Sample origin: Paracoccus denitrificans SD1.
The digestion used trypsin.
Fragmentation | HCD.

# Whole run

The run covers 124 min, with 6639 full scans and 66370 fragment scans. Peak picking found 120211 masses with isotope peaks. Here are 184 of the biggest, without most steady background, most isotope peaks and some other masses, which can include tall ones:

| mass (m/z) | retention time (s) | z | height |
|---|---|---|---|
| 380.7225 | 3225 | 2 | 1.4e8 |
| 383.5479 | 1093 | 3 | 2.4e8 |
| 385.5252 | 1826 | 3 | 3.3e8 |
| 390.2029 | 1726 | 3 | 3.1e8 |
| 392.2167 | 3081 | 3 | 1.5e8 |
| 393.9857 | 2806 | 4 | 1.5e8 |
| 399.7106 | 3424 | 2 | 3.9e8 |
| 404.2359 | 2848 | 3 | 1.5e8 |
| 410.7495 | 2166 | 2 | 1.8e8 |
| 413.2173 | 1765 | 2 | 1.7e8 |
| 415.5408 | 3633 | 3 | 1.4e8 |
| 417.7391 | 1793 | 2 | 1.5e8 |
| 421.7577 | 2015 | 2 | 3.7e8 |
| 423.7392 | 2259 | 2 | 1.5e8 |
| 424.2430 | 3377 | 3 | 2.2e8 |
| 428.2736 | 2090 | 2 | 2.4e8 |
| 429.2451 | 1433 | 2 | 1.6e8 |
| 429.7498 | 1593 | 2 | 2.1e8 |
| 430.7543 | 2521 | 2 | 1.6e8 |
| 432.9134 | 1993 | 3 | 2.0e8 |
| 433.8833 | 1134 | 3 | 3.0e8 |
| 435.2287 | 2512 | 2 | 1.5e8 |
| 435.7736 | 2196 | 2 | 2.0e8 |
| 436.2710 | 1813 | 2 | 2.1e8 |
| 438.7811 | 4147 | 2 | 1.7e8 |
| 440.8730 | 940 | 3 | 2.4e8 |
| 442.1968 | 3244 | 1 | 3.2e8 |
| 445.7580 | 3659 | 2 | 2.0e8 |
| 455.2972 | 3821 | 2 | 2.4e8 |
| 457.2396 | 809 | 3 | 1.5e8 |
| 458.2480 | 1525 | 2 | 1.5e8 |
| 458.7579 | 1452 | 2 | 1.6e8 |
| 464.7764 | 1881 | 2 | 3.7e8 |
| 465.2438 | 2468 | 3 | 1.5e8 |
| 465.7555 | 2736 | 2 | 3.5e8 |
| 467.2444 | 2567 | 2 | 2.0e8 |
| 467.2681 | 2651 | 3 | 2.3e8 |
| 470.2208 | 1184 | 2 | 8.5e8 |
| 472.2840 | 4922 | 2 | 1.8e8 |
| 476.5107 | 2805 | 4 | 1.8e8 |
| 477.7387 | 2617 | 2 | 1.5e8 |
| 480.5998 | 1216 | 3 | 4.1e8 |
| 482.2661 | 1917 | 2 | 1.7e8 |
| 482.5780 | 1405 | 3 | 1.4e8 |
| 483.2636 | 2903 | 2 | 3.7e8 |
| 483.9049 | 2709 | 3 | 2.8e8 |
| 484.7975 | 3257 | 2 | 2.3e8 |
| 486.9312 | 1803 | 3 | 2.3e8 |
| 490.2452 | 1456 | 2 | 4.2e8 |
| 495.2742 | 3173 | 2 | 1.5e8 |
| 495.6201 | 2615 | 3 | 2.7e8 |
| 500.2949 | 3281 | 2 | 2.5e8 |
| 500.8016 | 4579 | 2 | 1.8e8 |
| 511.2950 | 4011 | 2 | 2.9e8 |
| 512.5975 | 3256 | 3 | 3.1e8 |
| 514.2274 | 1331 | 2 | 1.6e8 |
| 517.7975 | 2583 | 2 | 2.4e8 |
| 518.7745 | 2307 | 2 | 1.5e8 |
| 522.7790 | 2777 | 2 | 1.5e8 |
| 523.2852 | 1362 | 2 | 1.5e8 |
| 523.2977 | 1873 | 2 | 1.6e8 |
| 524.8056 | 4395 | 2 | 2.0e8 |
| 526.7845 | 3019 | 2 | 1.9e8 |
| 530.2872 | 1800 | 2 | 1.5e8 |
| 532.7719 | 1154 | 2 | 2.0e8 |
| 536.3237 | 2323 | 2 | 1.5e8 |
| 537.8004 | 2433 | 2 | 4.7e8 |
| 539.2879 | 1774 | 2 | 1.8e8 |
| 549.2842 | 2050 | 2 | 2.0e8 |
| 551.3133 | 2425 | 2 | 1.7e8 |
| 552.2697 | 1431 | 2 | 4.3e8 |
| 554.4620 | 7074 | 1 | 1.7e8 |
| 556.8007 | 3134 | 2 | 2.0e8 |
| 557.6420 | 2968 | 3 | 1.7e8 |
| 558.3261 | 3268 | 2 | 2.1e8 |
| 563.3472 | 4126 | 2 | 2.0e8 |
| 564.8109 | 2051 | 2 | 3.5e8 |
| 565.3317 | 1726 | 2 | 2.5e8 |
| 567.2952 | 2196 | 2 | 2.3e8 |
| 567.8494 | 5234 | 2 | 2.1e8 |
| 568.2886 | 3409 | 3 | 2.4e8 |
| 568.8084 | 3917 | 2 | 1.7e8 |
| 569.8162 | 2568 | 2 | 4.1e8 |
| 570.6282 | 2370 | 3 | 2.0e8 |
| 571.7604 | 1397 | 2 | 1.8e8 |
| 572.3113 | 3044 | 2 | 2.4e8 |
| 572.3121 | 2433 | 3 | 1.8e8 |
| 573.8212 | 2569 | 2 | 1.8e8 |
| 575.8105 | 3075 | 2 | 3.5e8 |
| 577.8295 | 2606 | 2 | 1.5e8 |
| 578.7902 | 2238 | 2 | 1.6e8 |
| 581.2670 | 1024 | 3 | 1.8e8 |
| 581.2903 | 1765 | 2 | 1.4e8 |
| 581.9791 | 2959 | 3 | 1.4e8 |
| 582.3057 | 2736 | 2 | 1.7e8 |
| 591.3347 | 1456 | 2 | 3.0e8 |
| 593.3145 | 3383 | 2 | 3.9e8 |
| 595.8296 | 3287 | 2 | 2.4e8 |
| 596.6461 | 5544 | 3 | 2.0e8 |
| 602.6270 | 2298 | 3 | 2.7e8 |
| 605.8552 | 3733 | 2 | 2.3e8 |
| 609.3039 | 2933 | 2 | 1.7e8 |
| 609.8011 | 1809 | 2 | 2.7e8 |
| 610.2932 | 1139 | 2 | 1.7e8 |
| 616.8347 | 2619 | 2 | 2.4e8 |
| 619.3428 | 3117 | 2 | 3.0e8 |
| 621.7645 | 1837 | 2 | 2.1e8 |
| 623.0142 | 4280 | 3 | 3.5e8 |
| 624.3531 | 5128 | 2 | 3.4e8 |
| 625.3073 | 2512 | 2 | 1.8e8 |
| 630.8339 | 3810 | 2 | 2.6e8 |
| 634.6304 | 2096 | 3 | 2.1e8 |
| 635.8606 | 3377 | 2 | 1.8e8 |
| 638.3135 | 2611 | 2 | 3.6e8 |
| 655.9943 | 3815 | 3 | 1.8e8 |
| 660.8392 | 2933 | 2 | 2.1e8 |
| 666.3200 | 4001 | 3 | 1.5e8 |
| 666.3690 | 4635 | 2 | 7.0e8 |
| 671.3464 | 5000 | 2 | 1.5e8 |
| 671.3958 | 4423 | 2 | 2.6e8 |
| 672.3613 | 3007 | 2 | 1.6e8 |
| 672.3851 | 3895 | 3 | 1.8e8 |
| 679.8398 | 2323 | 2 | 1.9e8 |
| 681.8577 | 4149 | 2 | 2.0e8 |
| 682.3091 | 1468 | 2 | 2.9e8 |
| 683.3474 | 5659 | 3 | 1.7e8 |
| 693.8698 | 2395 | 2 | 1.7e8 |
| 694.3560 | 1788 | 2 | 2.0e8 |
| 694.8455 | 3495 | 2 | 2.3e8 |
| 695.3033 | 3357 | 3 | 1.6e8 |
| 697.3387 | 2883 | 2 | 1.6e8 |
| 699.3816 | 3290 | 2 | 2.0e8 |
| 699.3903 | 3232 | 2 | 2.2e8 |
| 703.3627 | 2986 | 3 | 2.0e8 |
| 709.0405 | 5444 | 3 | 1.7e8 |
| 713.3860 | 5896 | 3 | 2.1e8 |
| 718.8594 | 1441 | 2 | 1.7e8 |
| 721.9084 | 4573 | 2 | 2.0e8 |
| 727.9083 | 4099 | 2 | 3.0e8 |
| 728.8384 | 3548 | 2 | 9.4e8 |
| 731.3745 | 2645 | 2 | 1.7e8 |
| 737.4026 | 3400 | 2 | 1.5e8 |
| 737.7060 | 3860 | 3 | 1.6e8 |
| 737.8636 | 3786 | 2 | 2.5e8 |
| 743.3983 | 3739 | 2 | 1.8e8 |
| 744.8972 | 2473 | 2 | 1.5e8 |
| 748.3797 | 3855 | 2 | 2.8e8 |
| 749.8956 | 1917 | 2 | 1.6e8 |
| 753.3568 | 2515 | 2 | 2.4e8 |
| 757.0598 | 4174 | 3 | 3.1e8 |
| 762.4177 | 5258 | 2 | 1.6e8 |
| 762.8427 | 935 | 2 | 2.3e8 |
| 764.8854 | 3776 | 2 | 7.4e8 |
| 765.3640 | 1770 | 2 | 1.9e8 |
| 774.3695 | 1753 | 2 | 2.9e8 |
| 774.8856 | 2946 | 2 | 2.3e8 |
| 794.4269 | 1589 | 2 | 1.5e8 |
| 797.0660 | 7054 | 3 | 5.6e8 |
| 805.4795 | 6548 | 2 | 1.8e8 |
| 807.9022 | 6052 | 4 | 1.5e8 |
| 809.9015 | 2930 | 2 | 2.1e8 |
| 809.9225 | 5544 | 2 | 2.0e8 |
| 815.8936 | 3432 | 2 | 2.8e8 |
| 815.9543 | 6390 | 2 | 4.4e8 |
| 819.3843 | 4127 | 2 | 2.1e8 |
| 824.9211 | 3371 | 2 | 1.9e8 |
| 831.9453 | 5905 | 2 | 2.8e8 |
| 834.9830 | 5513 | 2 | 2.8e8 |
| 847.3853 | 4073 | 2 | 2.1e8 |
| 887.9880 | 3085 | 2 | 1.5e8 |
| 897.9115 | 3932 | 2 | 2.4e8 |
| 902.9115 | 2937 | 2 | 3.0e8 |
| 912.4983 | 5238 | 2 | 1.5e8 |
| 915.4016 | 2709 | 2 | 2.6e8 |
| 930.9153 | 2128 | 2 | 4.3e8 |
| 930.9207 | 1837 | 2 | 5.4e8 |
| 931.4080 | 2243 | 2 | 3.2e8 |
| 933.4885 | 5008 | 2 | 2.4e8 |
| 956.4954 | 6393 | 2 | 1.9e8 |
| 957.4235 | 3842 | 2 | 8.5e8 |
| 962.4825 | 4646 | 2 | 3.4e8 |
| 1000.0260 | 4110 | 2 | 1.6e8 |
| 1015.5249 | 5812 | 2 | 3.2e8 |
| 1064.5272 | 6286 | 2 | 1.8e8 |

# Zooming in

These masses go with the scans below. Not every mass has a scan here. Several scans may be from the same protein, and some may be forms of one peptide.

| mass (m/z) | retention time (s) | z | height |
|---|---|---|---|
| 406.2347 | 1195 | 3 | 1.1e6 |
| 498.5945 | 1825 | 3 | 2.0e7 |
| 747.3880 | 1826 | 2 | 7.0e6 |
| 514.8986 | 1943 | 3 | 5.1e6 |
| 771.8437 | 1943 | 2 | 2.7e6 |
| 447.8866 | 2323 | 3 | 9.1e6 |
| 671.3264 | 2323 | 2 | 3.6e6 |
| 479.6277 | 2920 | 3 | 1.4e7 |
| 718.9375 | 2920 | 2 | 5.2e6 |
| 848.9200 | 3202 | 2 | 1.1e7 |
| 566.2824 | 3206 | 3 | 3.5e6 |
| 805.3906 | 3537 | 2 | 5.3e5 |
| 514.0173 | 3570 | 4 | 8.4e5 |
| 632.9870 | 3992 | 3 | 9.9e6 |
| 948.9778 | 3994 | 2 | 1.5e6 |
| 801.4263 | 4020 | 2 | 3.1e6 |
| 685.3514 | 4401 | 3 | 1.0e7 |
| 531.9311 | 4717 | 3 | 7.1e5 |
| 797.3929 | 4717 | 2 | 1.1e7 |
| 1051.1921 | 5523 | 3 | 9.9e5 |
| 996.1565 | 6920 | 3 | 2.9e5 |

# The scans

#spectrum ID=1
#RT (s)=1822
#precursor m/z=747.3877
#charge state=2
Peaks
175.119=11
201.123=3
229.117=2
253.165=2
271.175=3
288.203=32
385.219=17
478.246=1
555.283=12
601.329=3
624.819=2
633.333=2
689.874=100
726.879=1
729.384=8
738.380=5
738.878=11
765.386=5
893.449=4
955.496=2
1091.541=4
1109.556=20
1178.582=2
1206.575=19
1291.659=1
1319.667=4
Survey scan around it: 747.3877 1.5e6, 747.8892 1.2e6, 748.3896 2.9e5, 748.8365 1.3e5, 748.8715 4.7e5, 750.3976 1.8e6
Leading candidate: DLRPGPEGAPSEIR (confident)
Fragment annotation: y13++ 689.874; y2 288.203; y11 1109.556; b12 1206.575; b3 385.219; y11++ 555.283; y1 175.119; prec-NH3++ 738.878; y7 729.384; prec-H2O++ 738.380; b7 765.386; b9 893.449; b13 1319.667; y11-H2O 1091.541; y5 601.329; y2-NH3 271.175; a2 201.123; y12-NH3++ 624.819; b2 229.117; a12 1178.582; y12++ 633.333; a13 1291.659; y9++ 478.246

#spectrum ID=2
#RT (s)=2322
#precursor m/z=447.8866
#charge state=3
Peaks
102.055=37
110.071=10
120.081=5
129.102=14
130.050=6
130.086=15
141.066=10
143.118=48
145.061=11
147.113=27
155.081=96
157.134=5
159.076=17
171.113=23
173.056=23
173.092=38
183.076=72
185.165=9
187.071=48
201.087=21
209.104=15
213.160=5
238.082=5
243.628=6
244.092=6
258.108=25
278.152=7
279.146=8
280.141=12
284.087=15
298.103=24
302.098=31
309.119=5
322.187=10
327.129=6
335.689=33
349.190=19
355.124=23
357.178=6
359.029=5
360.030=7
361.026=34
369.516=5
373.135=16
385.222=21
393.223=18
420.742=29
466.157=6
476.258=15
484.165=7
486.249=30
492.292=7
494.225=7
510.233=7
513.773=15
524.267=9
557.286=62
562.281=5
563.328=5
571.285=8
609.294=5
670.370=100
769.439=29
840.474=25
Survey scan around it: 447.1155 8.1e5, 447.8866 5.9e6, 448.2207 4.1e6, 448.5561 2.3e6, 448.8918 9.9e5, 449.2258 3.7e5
Leading candidate: EADGEAVLAHAMK (confident)
Fragment annotation: y6 670.370; b2-H2O 183.076; y5 557.286; int(AD) 187.071; int(AV-CO) 143.118; a2 173.092; a1 102.055; y6++ 335.689; int(DGE) 302.098; y4 486.249; y7 769.439; y8++ 420.742; y1 147.113; y8 840.474; int(GEA) 258.108; b3-H2O 298.103; int(DG) 173.056; int(AV) 171.113; b4-H2O 355.124; b2 201.087; y7++ 385.222; y3 349.190; int(LAHA) 393.223; int(AD-CO) 159.076; b4 373.135; int(AH) 209.104; y9-H2O++ 476.258; int(DGE-H2O) 284.087; y1-NH3 130.086; y10++ 513.773; y1-H2O 129.102; int(AHA) 280.141; int(DG-CO) 145.061; imm(H) 110.071; int(LAH) 322.187; int(VL-CO) 185.165; y5++ 279.146; y11++ 571.285; y2 278.152; b5-H2O 484.165; y4++ 243.628; int(ADG) 244.092; int(GEAV) 357.178; int(VL) 213.160; y11-H2O++ 562.281

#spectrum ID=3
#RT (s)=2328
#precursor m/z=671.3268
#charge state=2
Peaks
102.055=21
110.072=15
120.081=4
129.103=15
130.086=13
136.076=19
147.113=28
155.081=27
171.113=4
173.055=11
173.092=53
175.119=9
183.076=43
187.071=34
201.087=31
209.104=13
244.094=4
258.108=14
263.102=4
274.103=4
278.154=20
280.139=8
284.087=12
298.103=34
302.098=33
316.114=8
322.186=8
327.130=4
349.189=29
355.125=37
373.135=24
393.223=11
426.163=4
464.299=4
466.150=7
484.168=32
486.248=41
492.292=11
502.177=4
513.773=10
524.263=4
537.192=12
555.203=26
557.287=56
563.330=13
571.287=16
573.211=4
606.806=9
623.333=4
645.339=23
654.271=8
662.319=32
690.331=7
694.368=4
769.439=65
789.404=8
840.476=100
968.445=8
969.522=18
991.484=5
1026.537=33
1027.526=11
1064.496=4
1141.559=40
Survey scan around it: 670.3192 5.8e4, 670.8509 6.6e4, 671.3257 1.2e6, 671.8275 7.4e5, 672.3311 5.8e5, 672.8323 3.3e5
The same neutral mass as scan 2, at another charge and at about the same time. The peaks in common include scan 2's y2, y3, y4, y5, y7, y8, y10++ and y11++.
Leading candidate: EADGEAVLAHAMK (confident)
Fragment annotation: y8 840.476; y7 769.439; y5 557.287; a2 173.092; b2-H2O 183.076; y4 486.248; y11 1141.559; b4-H2O 355.125; b3-H2O 298.103; int(AD) 187.071; int(DGE) 302.098; y10 1026.537; b5-H2O 484.168; prec-H2O++ 662.319; b2 201.087; y3 349.189; y1 147.113; b6-H2O 555.203; b4 373.135; a1 102.055; y2 278.154; y9 969.522; y11++ 571.287; y1-H2O 129.103; imm(H) 110.072; int(GEA) 258.108; int(AH) 209.104; y1-NH3 130.086; int(DGE-H2O) 284.087; int(DG) 173.055; int(LAHA) 393.223; y10++ 513.773; y12++ 606.806; b7-H2O 654.271; int(AHA) 280.139; int(LAH) 322.186; b3 316.114; b5 502.177; b6 573.211; int(ADG) 244.094; int(AV) 171.113; b11 1064.496

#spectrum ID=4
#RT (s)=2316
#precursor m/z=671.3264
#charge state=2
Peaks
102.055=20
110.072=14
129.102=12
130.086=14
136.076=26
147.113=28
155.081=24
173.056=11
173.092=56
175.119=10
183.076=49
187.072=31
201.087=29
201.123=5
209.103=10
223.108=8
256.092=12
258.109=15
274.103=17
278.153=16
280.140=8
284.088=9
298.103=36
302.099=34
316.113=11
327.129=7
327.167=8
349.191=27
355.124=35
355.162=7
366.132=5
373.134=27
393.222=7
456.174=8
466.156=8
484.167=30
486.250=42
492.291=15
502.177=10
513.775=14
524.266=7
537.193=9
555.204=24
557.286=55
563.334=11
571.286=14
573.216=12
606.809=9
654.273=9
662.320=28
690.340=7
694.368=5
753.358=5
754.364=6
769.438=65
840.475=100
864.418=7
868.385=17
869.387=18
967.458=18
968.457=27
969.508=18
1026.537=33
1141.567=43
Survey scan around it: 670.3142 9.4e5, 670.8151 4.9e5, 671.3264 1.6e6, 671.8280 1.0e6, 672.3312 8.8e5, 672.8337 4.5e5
The same neutral mass as scan 2, at another charge and at about the same time. The peaks in common include that scan's y2, y3, y4, y5, y7, y8, y10++ and y11++.
Leading candidate: EADGEAVLAHAMK (confident)
Fragment annotation: y8 840.475; y7 769.438; a2 173.092; y5 557.286; b2-H2O 183.076; y11 1141.567; y4 486.250; b3-H2O 298.103; b4-H2O 355.124; int(DGE) 302.099; y10 1026.537; int(AD) 187.072; b5-H2O 484.167; b2 201.087; y1 147.113; prec-H2O++ 662.320; y3 349.191; b4 373.134; b6-H2O 555.204; a1 102.055; y2 278.153; int(GEA) 258.109; imm(H) 110.072; y1-NH3 130.086; y10++ 513.775; y11++ 571.286; y1-H2O 129.102; b6 573.216; b3 316.113; int(DG) 173.056; b5 502.177; int(AH) 209.103; int(DGE-H2O) 284.088; y12++ 606.809; b7-H2O 654.273; int(AHA) 280.140; int(LAHA) 393.222

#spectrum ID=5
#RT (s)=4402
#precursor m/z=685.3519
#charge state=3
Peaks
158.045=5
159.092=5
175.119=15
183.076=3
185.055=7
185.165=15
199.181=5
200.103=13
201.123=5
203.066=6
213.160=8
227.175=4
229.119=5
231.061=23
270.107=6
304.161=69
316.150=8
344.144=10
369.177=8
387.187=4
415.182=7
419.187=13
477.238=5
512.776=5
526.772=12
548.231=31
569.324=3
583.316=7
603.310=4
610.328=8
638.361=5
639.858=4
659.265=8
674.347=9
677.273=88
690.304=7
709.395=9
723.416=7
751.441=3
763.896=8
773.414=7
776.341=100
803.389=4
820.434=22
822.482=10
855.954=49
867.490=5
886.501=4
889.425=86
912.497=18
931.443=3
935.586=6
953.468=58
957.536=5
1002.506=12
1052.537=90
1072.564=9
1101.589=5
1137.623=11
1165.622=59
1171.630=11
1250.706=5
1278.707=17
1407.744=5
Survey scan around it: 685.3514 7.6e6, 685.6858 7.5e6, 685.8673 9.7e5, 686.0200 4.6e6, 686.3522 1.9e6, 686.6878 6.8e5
Leading candidate: NDIALRPGDVILVEEDER picked at isotope +1 (probable)
Fragment annotation: y6 776.341; y5 677.273; y7 889.425; y2 304.161; y15++ 855.954; y4 548.231; y14++ 820.434; y16++ 912.497; int(VI-CO) 185.165; y1 175.119; y3 419.187; y8 1002.506; int(VI) 213.160; int(PGDV) 369.177; y13++ 763.896; y5-H2O 659.265; int(PGD) 270.107; int(DI) 229.119; int(DI-CO) 201.123; int(IL-CO) 199.181; int(IL) 227.175

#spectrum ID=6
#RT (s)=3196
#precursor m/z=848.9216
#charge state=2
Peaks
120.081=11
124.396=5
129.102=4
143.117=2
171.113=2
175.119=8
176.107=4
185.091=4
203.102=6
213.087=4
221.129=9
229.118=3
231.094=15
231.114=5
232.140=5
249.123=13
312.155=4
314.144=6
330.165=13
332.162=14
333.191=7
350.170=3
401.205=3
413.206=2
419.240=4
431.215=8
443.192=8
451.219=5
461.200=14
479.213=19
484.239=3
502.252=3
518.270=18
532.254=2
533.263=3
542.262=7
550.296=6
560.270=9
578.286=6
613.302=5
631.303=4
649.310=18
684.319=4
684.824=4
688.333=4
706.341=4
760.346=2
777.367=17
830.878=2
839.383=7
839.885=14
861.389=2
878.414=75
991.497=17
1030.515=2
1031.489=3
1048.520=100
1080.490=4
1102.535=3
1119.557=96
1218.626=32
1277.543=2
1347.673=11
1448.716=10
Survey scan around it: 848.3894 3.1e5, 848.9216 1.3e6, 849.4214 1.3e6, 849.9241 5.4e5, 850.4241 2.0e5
Leading candidate: FTTEVAGITQMGQTGR (confident)
Fragment annotation: b10 1048.520; y11 1119.557; y8 878.414; y12 1218.626; b4 479.213; y5 518.270; y7 777.367; y9 991.497; b4-H2O 461.200; b3-H2O 332.162; b2 249.123; int(TEV) 330.165; y13 1347.673; imm(F) 120.081; y14 1448.716; a2 221.129; b5-H2O 560.270; int(TTEV) 431.215; y1 175.119; y3 333.191; int(TT) 203.102; b5 578.286; b2-H2O 231.114; a4 451.219; y2 232.140; b7 706.341; b6-H2O 631.303; int(TT-H2O) 185.091; b7-H2O 688.333; int(TEV-H2O) 312.155; y11-NH3 1102.535; int(EV) 229.118; int(TEVA) 401.205; b3 350.170; int(VA-CO) 143.117; b10-H2O 1030.515; int(VA) 171.113; y8-NH3 861.389; y7-NH3 760.346

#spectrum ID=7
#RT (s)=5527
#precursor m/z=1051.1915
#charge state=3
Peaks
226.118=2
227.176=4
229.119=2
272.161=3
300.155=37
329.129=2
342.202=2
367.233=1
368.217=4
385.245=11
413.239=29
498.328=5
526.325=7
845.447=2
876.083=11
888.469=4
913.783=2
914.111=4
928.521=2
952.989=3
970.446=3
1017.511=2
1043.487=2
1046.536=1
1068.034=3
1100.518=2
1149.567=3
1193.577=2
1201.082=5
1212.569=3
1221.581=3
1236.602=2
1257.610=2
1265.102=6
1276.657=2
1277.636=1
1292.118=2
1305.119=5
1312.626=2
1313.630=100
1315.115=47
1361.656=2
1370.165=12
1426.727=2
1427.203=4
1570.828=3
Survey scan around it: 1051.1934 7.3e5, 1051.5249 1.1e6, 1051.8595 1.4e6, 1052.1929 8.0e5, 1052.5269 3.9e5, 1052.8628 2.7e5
Leading candidate: ADIILPGACYTEESGLFVNTEGRPQLAMR (probable)
Fragment annotation: y24++ 1313.630; b3 300.155; b4 413.239; y25++ 1370.165; a4 385.245; b5 526.325; y23++ 1265.102; a5 498.328; y21++ 1201.082; y24-NH3++ 1305.119; y16++ 888.469; int(II) 227.176; y20++ 1149.567; y19++ 1068.034; y17++ 952.989; a3 272.161; int(DII) 342.202; y8 928.521; y22++ 1236.602; b10 1017.511; int(DI) 229.119; int(PGAC) 329.129; int(PQ) 226.118; y26++ 1426.727; y25-NH3++ 1361.656

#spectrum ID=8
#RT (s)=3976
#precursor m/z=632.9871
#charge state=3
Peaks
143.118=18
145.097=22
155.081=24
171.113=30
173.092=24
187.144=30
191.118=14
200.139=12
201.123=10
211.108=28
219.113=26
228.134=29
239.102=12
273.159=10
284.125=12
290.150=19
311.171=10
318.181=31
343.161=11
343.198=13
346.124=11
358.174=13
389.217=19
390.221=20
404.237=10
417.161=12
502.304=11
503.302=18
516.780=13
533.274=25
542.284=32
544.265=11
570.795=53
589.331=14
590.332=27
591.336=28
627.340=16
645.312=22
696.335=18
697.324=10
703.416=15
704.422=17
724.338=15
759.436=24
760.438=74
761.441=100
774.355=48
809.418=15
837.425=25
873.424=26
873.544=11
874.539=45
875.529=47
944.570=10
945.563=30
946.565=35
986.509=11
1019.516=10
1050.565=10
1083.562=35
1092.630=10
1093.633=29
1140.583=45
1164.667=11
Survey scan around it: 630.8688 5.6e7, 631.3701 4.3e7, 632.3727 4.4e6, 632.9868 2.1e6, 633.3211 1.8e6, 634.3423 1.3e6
Leading candidate: ATEDLNLGPLVETHMTR (confident)
Fragment annotation: y10++ 570.795; y6 774.355; y10 1140.583; y9 1083.562; y9++ 542.284; y7 873.424; y9-H2O++ 533.274; b2-H2O 155.081; b2 173.092; a2 145.097; y5 645.312; y11++ 627.340; b4 417.161; b3-H2O 284.125; int(DLN) 343.161; int(TED) 346.124; y8 986.509; y4 544.265

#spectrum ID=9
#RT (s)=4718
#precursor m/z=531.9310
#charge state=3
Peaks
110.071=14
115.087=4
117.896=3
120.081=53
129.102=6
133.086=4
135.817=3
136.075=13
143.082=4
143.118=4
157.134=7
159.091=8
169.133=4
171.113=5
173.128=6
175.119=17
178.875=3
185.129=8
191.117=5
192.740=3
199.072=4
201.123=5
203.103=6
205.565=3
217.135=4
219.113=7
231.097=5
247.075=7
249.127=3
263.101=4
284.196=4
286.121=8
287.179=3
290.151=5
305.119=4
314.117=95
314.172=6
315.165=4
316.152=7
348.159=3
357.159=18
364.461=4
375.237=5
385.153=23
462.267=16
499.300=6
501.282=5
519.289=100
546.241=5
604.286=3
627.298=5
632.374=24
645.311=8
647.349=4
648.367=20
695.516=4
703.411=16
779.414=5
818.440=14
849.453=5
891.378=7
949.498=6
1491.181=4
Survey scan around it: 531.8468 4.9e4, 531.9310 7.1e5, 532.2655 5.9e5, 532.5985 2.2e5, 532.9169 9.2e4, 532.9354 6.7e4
Leading candidate: TESIDVMDALGSSIR (confident)
Fragment annotation: y5 519.289; y6 632.374; y1 175.119; y7 703.411; y4 462.267; y8 818.440; b6 645.311; b8 891.378; int(SID) 316.152; a2 203.103; b2 231.097; y5-H2O 501.282; b5 546.241; b6-H2O 627.298; y3 375.237

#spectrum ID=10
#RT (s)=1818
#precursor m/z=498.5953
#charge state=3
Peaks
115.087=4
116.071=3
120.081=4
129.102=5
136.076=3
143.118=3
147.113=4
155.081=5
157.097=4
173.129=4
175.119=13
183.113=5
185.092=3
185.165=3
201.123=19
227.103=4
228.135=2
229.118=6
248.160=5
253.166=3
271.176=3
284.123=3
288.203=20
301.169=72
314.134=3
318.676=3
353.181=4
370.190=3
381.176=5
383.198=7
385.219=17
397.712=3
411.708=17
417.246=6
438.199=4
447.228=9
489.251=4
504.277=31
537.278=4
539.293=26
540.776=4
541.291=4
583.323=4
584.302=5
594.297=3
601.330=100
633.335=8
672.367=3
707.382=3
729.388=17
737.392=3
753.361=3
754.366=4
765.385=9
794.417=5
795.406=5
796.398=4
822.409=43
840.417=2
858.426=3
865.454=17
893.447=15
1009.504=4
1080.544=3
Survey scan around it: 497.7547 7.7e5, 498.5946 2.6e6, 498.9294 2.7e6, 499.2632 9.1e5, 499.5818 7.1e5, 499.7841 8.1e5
The same neutral mass as scan 1, at another charge and at about the same time. Recurring here: that scan's b3, b7, b9, y1, y2, y5, y7 and y12++.
Leading candidate: DLRPGPEGAPSEIR (confident)
Fragment annotation: y5 601.330; y5++ 301.169; b8 822.409; y4 504.277; b5 539.293; y2 288.203; a2 201.123; a9 865.454; b8++ 411.708; y7 729.388; b3 385.219; b9 893.447; y1 175.119; b9++ 447.228; b7 765.385; y12++ 633.335; b7++ 383.198; b2 229.118; y3 417.246; a8 794.417; y5-NH3 584.302; int(PGPE) 381.176; int(PG) 155.081; int(PE) 227.103; int(PS-CO) 157.097; y5-H2O 583.323; int(PGPEG) 438.199; b6++ 318.676; y6 672.367; int(PS) 185.092; int(GPE) 284.123; int(PSE) 314.134; a7 737.392; y8 858.426; y2-NH3 271.176; y8-H2O 840.417

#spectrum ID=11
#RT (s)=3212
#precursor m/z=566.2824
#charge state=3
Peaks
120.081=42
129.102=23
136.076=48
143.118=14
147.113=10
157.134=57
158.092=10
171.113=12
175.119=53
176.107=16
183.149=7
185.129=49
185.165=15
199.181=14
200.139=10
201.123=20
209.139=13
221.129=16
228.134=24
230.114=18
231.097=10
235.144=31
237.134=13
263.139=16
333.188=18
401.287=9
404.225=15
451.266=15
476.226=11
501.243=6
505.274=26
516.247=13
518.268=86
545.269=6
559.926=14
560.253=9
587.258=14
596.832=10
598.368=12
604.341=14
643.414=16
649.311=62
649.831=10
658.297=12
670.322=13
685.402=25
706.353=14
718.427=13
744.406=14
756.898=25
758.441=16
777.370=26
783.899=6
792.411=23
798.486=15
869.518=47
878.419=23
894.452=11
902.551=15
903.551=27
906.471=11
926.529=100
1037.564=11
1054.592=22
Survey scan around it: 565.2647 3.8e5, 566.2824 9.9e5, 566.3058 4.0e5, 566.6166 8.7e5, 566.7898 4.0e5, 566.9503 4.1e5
The same neutral mass as scan 6, at another charge and at about the same time. Shared peaks include scan 6's b7, y1, y3, y5, y7 and y8.
Leading candidate: FTTEVAGITQMGQTGR (probable)
Fragment annotation: y5 518.268; b6 649.311; y1 175.119; imm(F) 120.081; y7 777.370; int(VAG) 228.134; y8 878.419; y3 333.188; a2 221.129; b7 706.353; y10-NH3++ 516.247; y1-NH3 158.092; y5-NH3 501.243
Further peaks fit a co-eluting peptide: LAASYHQPADLEIIR, charge 3, m/z 566.30; its peaks: b2 185.129; y3 401.287; y5 643.414; y6 758.441; y8 926.529; y9 1054.592

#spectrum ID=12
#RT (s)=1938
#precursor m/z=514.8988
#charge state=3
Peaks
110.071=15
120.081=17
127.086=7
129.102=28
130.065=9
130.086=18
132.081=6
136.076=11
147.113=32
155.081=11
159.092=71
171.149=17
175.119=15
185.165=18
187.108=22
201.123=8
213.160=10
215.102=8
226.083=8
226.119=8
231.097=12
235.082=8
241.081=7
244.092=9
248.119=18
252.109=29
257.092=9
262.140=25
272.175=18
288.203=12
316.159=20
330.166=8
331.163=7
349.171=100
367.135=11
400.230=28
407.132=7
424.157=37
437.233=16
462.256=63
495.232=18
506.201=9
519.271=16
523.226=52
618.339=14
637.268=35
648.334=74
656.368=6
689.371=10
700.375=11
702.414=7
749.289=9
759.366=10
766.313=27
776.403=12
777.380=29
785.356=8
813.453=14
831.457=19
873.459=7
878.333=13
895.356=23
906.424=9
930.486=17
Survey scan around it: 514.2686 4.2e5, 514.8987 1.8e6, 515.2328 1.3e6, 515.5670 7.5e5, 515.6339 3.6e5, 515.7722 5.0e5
Leading candidate: NHDGVNEEWISDK (confident)
Fragment annotation: y3 349.171; y5 648.334; imm(W) 159.092; y4 462.256; b5 523.226; b4 424.157; b6 637.268; y1 147.113; b2 252.109; y6 777.380; y1-H2O 129.102; b7 766.313; y2 262.140; b8 895.356; y5-NH3++ 316.159; y1-NH3 130.086; a5 495.232; imm(H) 110.071; b8-NH3 878.333; b3 367.135; y6-H2O 759.366; b5-NH3 506.201; b7-NH3 749.289; int(NE) 244.092; y7 906.424; b2-NH3 235.082; int(NE-H2O) 226.083; int(IS) 201.123; b4-NH3 407.132; y3-H2O 331.163

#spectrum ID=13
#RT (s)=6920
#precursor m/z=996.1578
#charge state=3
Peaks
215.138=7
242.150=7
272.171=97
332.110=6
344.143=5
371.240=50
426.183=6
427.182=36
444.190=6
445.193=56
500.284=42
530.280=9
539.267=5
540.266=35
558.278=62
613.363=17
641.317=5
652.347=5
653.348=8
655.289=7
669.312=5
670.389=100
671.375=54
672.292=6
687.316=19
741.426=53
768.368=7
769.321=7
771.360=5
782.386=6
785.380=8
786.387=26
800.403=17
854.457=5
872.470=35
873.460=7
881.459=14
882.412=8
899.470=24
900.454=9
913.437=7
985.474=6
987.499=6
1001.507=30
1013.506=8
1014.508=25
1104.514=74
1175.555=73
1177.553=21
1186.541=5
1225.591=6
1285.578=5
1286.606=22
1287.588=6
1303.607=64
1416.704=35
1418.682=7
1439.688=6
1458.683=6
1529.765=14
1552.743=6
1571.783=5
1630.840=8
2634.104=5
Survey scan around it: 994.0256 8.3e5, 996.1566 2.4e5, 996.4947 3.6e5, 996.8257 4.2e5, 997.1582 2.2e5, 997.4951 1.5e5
Leading candidate: IDDTIIEVDPNMTLIQACEMAGIEVPR (probable)
Fragment annotation: y6 670.389; y2 272.171; y10 1104.514; y11 1175.555; y12 1303.607; b5 558.278; b4 445.193; y7 741.426; y3 371.240; y4 500.284; b4-H2O 427.182; y8 872.470; y13 1416.704; b5-H2O 540.266; y9 1001.507; b9 1014.508; b8 899.470; y5 613.363; b7 800.403; y14 1529.765; b8-H2O 881.459; a5 530.280; y15 1630.840; b6-H2O 653.348; int(TI) 215.138; int(IQ) 242.150; b13-H2O 1439.688; b14-H2O 1552.743; b11 1225.591; int(DDT) 332.110; int(PNMT) 444.190; b7-H2O 782.386; y8-H2O 854.457; b3 344.143

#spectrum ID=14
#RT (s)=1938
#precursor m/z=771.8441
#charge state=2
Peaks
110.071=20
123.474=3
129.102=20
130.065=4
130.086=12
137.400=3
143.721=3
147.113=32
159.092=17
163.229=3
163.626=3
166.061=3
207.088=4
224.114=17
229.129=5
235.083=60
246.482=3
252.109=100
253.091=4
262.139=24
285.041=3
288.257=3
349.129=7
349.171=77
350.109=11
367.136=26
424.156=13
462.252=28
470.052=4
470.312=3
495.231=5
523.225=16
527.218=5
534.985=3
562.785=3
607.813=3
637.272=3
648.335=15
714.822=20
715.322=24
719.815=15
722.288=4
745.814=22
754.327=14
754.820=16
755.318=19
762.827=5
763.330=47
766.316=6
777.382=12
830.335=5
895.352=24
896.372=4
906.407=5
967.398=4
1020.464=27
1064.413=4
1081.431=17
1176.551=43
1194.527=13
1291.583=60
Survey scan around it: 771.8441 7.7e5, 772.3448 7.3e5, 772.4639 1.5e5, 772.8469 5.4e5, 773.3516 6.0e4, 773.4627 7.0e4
Same neutral mass as scan 12, at another charge and at about the same time. Shared peaks include that scan's b7, b8, y1, y2, y3, y4, y5 and y6.
Leading candidate: NHDGVNEEWISDK (confident)
Fragment annotation: b2 252.109; y3 349.171; b2-NH3 235.083; y11 1291.583; prec-NH3++ 763.330; y10 1176.551; y1 147.113; y4 462.252; y8 1020.464; b3 367.136; y2 262.139; y12++ M+1 715.322; b8 895.352; y1-H2O 129.102; imm(H) 110.071; y12++ 714.822; b9 1081.431; a2 224.114; imm(W) 159.092; b5 523.225; y5 648.335; b10 1194.527; b4 424.156; y6 777.382; y1-NH3 130.086; b3-NH3 350.109; b3-H2O 349.129; b7 766.316; a5 495.231; int(HD) 253.091; b9-NH3 1064.413; b6 637.272

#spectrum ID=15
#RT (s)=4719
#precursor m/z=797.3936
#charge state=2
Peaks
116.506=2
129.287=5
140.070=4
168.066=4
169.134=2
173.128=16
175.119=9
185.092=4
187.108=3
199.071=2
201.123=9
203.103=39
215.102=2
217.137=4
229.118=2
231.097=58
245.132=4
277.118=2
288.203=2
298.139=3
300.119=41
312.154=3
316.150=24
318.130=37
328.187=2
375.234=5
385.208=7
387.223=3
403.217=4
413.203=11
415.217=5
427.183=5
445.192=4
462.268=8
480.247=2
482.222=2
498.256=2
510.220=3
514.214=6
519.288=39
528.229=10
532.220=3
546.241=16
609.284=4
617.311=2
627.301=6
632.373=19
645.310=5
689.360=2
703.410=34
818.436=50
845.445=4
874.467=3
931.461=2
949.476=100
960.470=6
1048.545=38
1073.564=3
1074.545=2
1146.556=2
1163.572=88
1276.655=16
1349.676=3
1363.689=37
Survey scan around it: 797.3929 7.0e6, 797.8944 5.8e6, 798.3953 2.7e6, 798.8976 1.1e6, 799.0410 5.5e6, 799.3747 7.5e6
Same neutral mass as scan 9, at another charge and at about the same time. The peaks in common include scan 9's b6, y1, y3, y4, y5, y6, y7 and y8.
Leading candidate: TESIDVMDALGSSIR (confident)
Fragment annotation: y9 949.476; y11 1163.572; b2 231.097; y8 818.436; b3-H2O 300.119; a2 203.103; y5 519.288; y10 1048.545; b3 318.130; y13 1363.689; y7 703.410; int(SID) 316.150; y6 632.373; y12 1276.655; b5 546.241; int(SI-CO) 173.128; b4-H2O 413.203; b5-H2O 528.229; int(SI) 201.123; y1 175.119; y4 462.268; b6-H2O 627.301; b6 645.310; y3 375.234; int(SIDV) 415.217; int(ESID) 445.192; int(SID-H2O) 298.139; int(DV-CO) 187.108; int(DV) 215.102; int(IDV) 328.187; y2 288.203; y11-NH3 1146.556; int(ID) 229.118; a6 617.311; y9-H2O 931.461

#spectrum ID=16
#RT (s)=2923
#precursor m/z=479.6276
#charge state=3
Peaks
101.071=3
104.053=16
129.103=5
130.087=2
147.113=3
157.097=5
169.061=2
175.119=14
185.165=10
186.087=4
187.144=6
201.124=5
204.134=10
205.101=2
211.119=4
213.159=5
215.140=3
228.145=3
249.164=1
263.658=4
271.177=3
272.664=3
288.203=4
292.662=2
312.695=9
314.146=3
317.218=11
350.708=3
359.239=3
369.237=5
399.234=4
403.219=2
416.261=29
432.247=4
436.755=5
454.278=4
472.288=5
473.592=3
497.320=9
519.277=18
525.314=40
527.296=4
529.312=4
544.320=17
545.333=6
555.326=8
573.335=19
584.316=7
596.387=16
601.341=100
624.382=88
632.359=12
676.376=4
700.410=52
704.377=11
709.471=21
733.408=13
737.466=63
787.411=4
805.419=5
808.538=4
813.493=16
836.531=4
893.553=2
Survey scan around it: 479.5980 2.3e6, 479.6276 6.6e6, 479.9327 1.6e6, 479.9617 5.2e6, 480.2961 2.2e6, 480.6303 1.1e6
Leading candidate: ARPSIVIVGQGAIR (confident)
Fragment annotation: y6 601.341; b6 624.382; b7 737.466; y7 700.410; b5 525.314; y4 416.261; a7 709.471; y5 544.320; a6 596.387; y8 813.493; y1 175.119; int(IV-CO) 185.165; b6++ 312.695; a5 497.320; y6-NH3 584.316; int(VG) 157.097; int(IV) 213.159; b7++ 369.237; int(VG-CO) 129.103; int(SI) 201.124; int(GQ) 186.087; int(RPSI) 454.278; y5-NH3 527.296; b8 836.531; y4-NH3 399.234; y2 288.203; a8 808.538; b2-NH3 211.119; imm(Q) 101.071; y2-NH3 271.177; int(GQGA) 314.146; y3 359.239; b2 228.145; y7++ 350.708; y5++ 272.664; b9 893.553; y6-NH3++ 292.662
Further peaks fit a co-eluting peptide: RITTTMTLSDLGK, charge 3, m/z 479.60; its peaks: y1 147.113; y2 204.134; y3 317.218; y4 432.247; b4 472.288; y5 519.277; b5 573.335; y6 632.359; b6 704.377; y7 733.408; b7 805.419

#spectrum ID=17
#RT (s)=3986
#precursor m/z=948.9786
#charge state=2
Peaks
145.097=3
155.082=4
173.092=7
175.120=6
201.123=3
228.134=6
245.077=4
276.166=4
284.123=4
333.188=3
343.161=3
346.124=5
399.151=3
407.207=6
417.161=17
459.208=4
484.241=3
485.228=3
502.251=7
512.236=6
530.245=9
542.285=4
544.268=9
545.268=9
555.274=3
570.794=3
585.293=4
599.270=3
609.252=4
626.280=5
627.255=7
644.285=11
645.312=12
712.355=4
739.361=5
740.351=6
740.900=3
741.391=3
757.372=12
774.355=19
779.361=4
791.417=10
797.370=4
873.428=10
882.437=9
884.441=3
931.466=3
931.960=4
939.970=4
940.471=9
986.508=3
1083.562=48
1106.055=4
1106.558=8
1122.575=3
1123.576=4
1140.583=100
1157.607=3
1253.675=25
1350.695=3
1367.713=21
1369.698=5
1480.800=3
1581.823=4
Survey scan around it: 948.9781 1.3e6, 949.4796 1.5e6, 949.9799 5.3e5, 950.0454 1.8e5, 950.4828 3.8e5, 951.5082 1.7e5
Same neutral mass as scan 8, at another charge and at about the same time. The peaks in common include scan 8's y5, y6, y7, y8, y9, y9++, y10 and y10++.
Leading candidate: ATEDLNLGPLVETHMTR (confident)
Fragment annotation: y10 1140.583; y9 1083.562; y11 1253.675; y12 1367.713; y6 774.355; b4 417.161; y5 645.312; b7 757.372; b6 644.285; y7 873.428; prec-NH3++ 940.471; b5 530.245; y4 544.268; b6-NH3 627.255; b2 173.092; a5 502.251; b5-H2O 512.236; b7-NH3 740.351; y3 407.207; int(LN) 228.134; y1 175.120; int(TED) 346.124; b6-H2O 626.280; b7-H2O 739.361; int(ED) 245.077; b8-NH3 797.370; y9++ 542.285; prec-H2O++ 939.970; int(TEDL) 459.208; b3-H2O 284.123; b2-H2O 155.082; y2 276.166; y10-H2O M+1 1123.576; y10++ 570.794; y13++ 740.900; y13 1480.800; y10-H2O 1122.575; a2 145.097; y12-NH3 1350.695; b4-H2O 399.151; y8 986.508; int(DLN) 343.161

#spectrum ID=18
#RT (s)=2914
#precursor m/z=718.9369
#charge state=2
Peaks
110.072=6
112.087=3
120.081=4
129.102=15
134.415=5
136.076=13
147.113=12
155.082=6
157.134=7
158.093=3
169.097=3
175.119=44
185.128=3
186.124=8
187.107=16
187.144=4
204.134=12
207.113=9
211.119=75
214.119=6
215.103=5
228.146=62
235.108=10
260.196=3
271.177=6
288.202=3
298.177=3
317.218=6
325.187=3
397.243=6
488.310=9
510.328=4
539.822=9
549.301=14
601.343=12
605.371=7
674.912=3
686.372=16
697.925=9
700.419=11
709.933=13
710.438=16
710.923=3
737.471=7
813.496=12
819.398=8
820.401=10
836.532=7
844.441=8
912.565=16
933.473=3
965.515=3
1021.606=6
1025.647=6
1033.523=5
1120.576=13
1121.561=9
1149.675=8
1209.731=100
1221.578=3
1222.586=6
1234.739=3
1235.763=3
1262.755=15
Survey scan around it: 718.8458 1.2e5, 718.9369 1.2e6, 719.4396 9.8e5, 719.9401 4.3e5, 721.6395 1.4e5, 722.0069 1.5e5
Same neutral mass as scan 16, at another charge and at about the same time. Recurring here: that scan's b2, b7, b8, y1, y2, y6 and y8.
Leading candidate: ARPSIVIVGQGAIR (confident)
Fragment annotation: y12 1209.731; b2-NH3 211.119; b2 228.146; y1 175.119; y9 912.565; prec-H2O++ M+1 710.438; b13 1262.755; prec-H2O++ 709.933; y6 601.343; y8 813.496; b11++ 539.822; b12 1149.675; b8 836.532; int(AI-CO) 157.134; y12++ 605.371; b7 737.471; int(PSIV) 397.243; y10 1025.647; b10 1021.606; y2-NH3 271.177; int(PSIVI) 510.328; imm(R-NH3) 112.087; int(PSI) 298.177; int(AI) 185.128; y2 288.202; y1-NH3 158.093; y13-NH3++ 674.912

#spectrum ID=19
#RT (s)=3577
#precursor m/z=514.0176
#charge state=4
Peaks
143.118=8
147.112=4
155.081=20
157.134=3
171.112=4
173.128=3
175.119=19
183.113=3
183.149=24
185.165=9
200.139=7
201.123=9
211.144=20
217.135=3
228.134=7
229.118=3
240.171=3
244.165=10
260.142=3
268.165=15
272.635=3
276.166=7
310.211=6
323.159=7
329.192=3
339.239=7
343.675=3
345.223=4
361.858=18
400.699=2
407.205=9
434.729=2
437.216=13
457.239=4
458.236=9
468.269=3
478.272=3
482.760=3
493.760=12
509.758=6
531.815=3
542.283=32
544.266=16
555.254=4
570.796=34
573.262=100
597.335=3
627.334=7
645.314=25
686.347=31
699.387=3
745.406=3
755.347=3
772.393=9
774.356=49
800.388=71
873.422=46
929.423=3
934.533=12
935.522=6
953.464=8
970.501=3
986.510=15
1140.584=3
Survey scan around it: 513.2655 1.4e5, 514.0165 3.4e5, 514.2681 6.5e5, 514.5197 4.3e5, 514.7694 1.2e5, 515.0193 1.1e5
Compared with scan 17, this peptide measures about 156.10 Da heavier. Shared peaks include scan 17's y4, y5, y6, y7, y8, y9++, y10 and y10++. Moved by the same mass: scan 17's b2 to 329.192 (b3 here), b4 to 573.262 (b5 here), b5 to 686.347 (b6 here), b6 to 800.388 (b7 here).
Leading candidate: RATEDLNLGPLVETHMTR (confident)
Fragment annotation: b5 573.262; b7 800.388; y6 774.356; y7 873.422; y10++ 570.796; y9++ 542.283; b6 686.347; y5 645.314; int(PL-CO) 183.149; int(GP) 155.081; int(PL) 211.144; y1 175.119; y9+++ 361.858; y4 544.266; y8 986.510; int(LGP) 268.165; y7++ 437.216; y8++ 493.760; y3 407.205; int(DL-CO) 201.123; a7 772.393; b4 458.236; b9-NH3 953.464; int(LG-CO) 143.118; int(LN) 228.134; int(LN-CO) 200.139; y5++ 323.159; y11++ 627.334; y2 276.166; int(PLV) 310.211; prec-NH3++++ 509.758; int(LG) 171.112; b8++ 457.239; b5-H2O 555.254; b6++ 343.675; b3 329.192; int(DL) 229.118; y4++ 272.635; b9 970.501; y10 1140.584; b7++ 400.699

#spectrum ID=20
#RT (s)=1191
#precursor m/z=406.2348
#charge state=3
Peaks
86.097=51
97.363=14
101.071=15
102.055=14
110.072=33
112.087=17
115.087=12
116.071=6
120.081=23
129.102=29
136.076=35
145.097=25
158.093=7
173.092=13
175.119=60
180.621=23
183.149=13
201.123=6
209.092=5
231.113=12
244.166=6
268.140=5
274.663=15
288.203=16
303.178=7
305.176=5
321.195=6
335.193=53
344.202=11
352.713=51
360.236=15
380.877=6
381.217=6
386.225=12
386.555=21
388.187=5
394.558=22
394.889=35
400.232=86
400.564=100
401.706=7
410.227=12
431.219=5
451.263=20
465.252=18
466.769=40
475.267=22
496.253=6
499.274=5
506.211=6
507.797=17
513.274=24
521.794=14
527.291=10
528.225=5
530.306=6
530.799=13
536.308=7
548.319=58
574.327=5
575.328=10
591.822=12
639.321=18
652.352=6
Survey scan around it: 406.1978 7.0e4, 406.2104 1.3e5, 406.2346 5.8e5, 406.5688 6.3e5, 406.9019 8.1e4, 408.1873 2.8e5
Leading candidate: QRLDRPYIR (confident)
Fragment annotation: prec-NH3+++ 400.564; prec-H2O+++ 400.232; y1 175.119; y4 548.319; b5++ 335.193; y5++ 352.713; imm(L/I) 86.097; y7++ 466.769; imm(Y) 136.076; b4 513.274; y3 451.263; b7++ 465.252; imm(R-NH3) 112.087; y2 288.203; a1 101.071; y4++ 274.663; b8++ 521.794; y6++ 410.227; y5-NH3++ 344.202; y8-NH3++ 536.308; y1-NH3 158.093; b4-NH3 496.253; y4-H2O 530.306; b5-NH3 652.352; b2-NH3 268.140

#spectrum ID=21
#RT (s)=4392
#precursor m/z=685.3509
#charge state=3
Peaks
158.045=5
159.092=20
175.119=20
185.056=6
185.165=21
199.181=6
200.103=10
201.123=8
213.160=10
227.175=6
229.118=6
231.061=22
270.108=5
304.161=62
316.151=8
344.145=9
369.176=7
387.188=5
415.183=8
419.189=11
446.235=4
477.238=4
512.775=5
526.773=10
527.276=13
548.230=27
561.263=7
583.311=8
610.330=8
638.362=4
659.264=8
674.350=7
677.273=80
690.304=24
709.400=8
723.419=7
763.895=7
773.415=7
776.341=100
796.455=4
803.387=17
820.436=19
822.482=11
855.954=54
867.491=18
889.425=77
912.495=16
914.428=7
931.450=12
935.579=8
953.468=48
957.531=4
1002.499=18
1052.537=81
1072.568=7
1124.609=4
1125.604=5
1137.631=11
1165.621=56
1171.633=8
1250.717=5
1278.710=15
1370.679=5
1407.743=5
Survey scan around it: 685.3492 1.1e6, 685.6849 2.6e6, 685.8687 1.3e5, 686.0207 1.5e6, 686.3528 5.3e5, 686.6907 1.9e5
Leading candidate: NDIALRPGDVILVEEDER picked at isotope +1 (probable)
Fragment annotation: y6 776.341; y5 677.273; y7 889.425; y2 304.161; y15++ 855.954; y4 548.230; int(VI-CO) 185.165; y1 175.119; y14++ 820.436; y16++ 912.495; b5 527.276; y3 419.189; int(VI) 213.160; y5-H2O 659.264; int(DI-CO) 201.123; y13++ 763.895; int(PGDV) 369.176; int(DI) 229.118; int(IL) 227.175; int(IL-CO) 199.181; int(PGD) 270.108; y12 1370.679

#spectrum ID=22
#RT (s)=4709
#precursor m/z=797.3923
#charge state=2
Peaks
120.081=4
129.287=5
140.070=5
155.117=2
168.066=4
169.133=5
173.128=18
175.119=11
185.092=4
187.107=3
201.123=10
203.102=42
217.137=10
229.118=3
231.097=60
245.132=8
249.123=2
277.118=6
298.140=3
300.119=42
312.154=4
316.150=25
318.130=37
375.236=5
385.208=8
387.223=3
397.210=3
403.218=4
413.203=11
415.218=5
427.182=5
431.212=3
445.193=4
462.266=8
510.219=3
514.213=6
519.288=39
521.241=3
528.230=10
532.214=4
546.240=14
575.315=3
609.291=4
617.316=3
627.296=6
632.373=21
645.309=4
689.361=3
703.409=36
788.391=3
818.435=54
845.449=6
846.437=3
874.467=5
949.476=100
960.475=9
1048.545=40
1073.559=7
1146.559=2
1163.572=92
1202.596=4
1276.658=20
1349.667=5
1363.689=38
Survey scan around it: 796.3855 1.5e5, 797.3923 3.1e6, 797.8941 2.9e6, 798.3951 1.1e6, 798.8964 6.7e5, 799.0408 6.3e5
Same neutral mass as scan 9, in a different charge state and at about the same time. Recurring here: that scan's b6, y1, y3, y4, y5, y6, y7 and y8.
Leading candidate: TESIDVMDALGSSIR (confident)
Fragment annotation: y9 949.476; y11 1163.572; b2 231.097; y8 818.435; b3-H2O 300.119; a2 203.102; y10 1048.545; y5 519.288; y13 1363.689; b3 318.130; y7 703.409; int(SID) 316.150; y6 632.373; y12 1276.658; int(SI-CO) 173.128; b5 546.240; y1 175.119; b4-H2O 413.203; b5-H2O 528.230; int(SI) 201.123; y4 462.266; b6-H2O 627.296; int(SIDV) 415.218; y3 375.236; a4 403.218; int(ESID) 445.193; b6 645.309; prec-H2O++ 788.391; int(SID-H2O) 298.140; a6 617.316; b4 431.212; int(ID) 229.118

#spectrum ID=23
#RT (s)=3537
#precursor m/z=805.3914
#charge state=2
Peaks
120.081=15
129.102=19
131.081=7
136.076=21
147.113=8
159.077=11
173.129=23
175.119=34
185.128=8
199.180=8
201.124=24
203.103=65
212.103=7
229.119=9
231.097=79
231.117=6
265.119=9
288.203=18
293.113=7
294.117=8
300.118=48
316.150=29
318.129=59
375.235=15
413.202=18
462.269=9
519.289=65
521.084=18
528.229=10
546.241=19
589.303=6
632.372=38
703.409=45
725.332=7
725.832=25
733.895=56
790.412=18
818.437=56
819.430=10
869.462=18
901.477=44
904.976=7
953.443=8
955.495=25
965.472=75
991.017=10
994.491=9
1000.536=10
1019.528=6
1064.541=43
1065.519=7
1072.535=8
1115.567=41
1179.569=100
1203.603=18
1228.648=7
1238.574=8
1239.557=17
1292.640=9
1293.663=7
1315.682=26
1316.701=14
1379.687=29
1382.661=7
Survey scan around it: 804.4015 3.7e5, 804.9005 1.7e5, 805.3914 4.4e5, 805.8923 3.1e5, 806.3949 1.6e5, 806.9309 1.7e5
Against scan 15, this peptide measures about 16.00 Da heavier. Shared peaks include that scan's y1, y2, y3, y4, y5, y6, y7 and y8. Shifted by that mass: scan 15's y9 to 965.472, y10 to 1064.541, y11 to 1179.569, y12 to 1292.640, y13 to 1379.687.
Leading candidate: TESIDVM[+15.9949]DALGSSIR (confident)
Fragment annotation: y11 1179.569; b2 231.097; y9 965.472; a2 203.103; y5 519.289; b3 318.129; y8 818.437; b3-H2O 300.118; y7 703.409; y9-CH4SO 901.477; y10 1064.541; y11-CH4SO 1115.567; y6 632.372; y1 175.119; y13 1379.687; int(SID) 316.150; y13-CH4SO 1315.682; int(SI) 201.124; int(SI-CO) 173.129; b5 546.241; y2 288.203; b4-H2O 413.202; y3 375.235; b5-H2O 528.229; y10-CH4SO 1000.536; y12 1292.640; y4 462.269; int(ID) 229.119; int(AL) 185.128; y12-CH4SO 1228.648

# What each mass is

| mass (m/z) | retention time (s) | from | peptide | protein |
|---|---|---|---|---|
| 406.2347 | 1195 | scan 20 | QRLDRPYIR | nqo3 |
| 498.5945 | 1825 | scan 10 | DLRPGPEGAPSEIR | nqo3 |
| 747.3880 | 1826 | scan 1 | DLRPGPEGAPSEIR | nqo3 |
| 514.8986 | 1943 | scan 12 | NHDGVNEEWISDK | nqo3 |
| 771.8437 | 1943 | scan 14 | NHDGVNEEWISDK | nqo3 |
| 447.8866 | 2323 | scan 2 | EADGEAVLAHAMK | a variant or close relative of nqo3 |
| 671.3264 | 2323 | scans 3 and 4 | EADGEAVLAHAMK | a variant or close relative of nqo3 |
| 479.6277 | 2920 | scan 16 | ARPSIVIVGQGAIR | a variant or close relative of nqo3 |
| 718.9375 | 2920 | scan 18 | ARPSIVIVGQGAIR | a variant or close relative of nqo3 |
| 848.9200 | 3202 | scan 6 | FTTEVAGITQMGQTGR | nqo3 |
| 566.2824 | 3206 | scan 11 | FTTEVAGITQMGQTGR | nqo3 |
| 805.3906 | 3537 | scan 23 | TESIDVM[+15.9949]DALGSSIR | nqo3 |
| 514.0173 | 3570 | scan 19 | RATEDLNLGPLVETHMTR | nqo3 |
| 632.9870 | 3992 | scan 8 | ATEDLNLGPLVETHMTR | nqo3 |
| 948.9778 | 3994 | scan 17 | ATEDLNLGPLVETHMTR | nqo3 |
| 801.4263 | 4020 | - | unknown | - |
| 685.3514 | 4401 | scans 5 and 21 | NDIALRPGDVILVEEDER picked at isotope +1 | Polysaccharide export protein (A1B2B5) |
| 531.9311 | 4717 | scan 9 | TESIDVMDALGSSIR | nqo3 |
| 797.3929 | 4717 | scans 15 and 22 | TESIDVMDALGSSIR | nqo3 |
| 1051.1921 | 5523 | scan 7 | ADIILPGACYTEESGLFVNTEGRPQLAMR | a variant or close relative of nqo3 |
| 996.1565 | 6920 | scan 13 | IDDTIIEVDPNMTLIQACEMAGIEVPR | nqo3 |

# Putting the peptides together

- Scans 1, 2, 3, 4, 6, 7, 8, 9, 10, 11, 12, 13, 14, 15, 16, 17, 18, 19, 20, 22 and 23: 11 peptides of NADH-quinone oxidoreductase chain 3 (nqo3, P29915) or of its close relatives.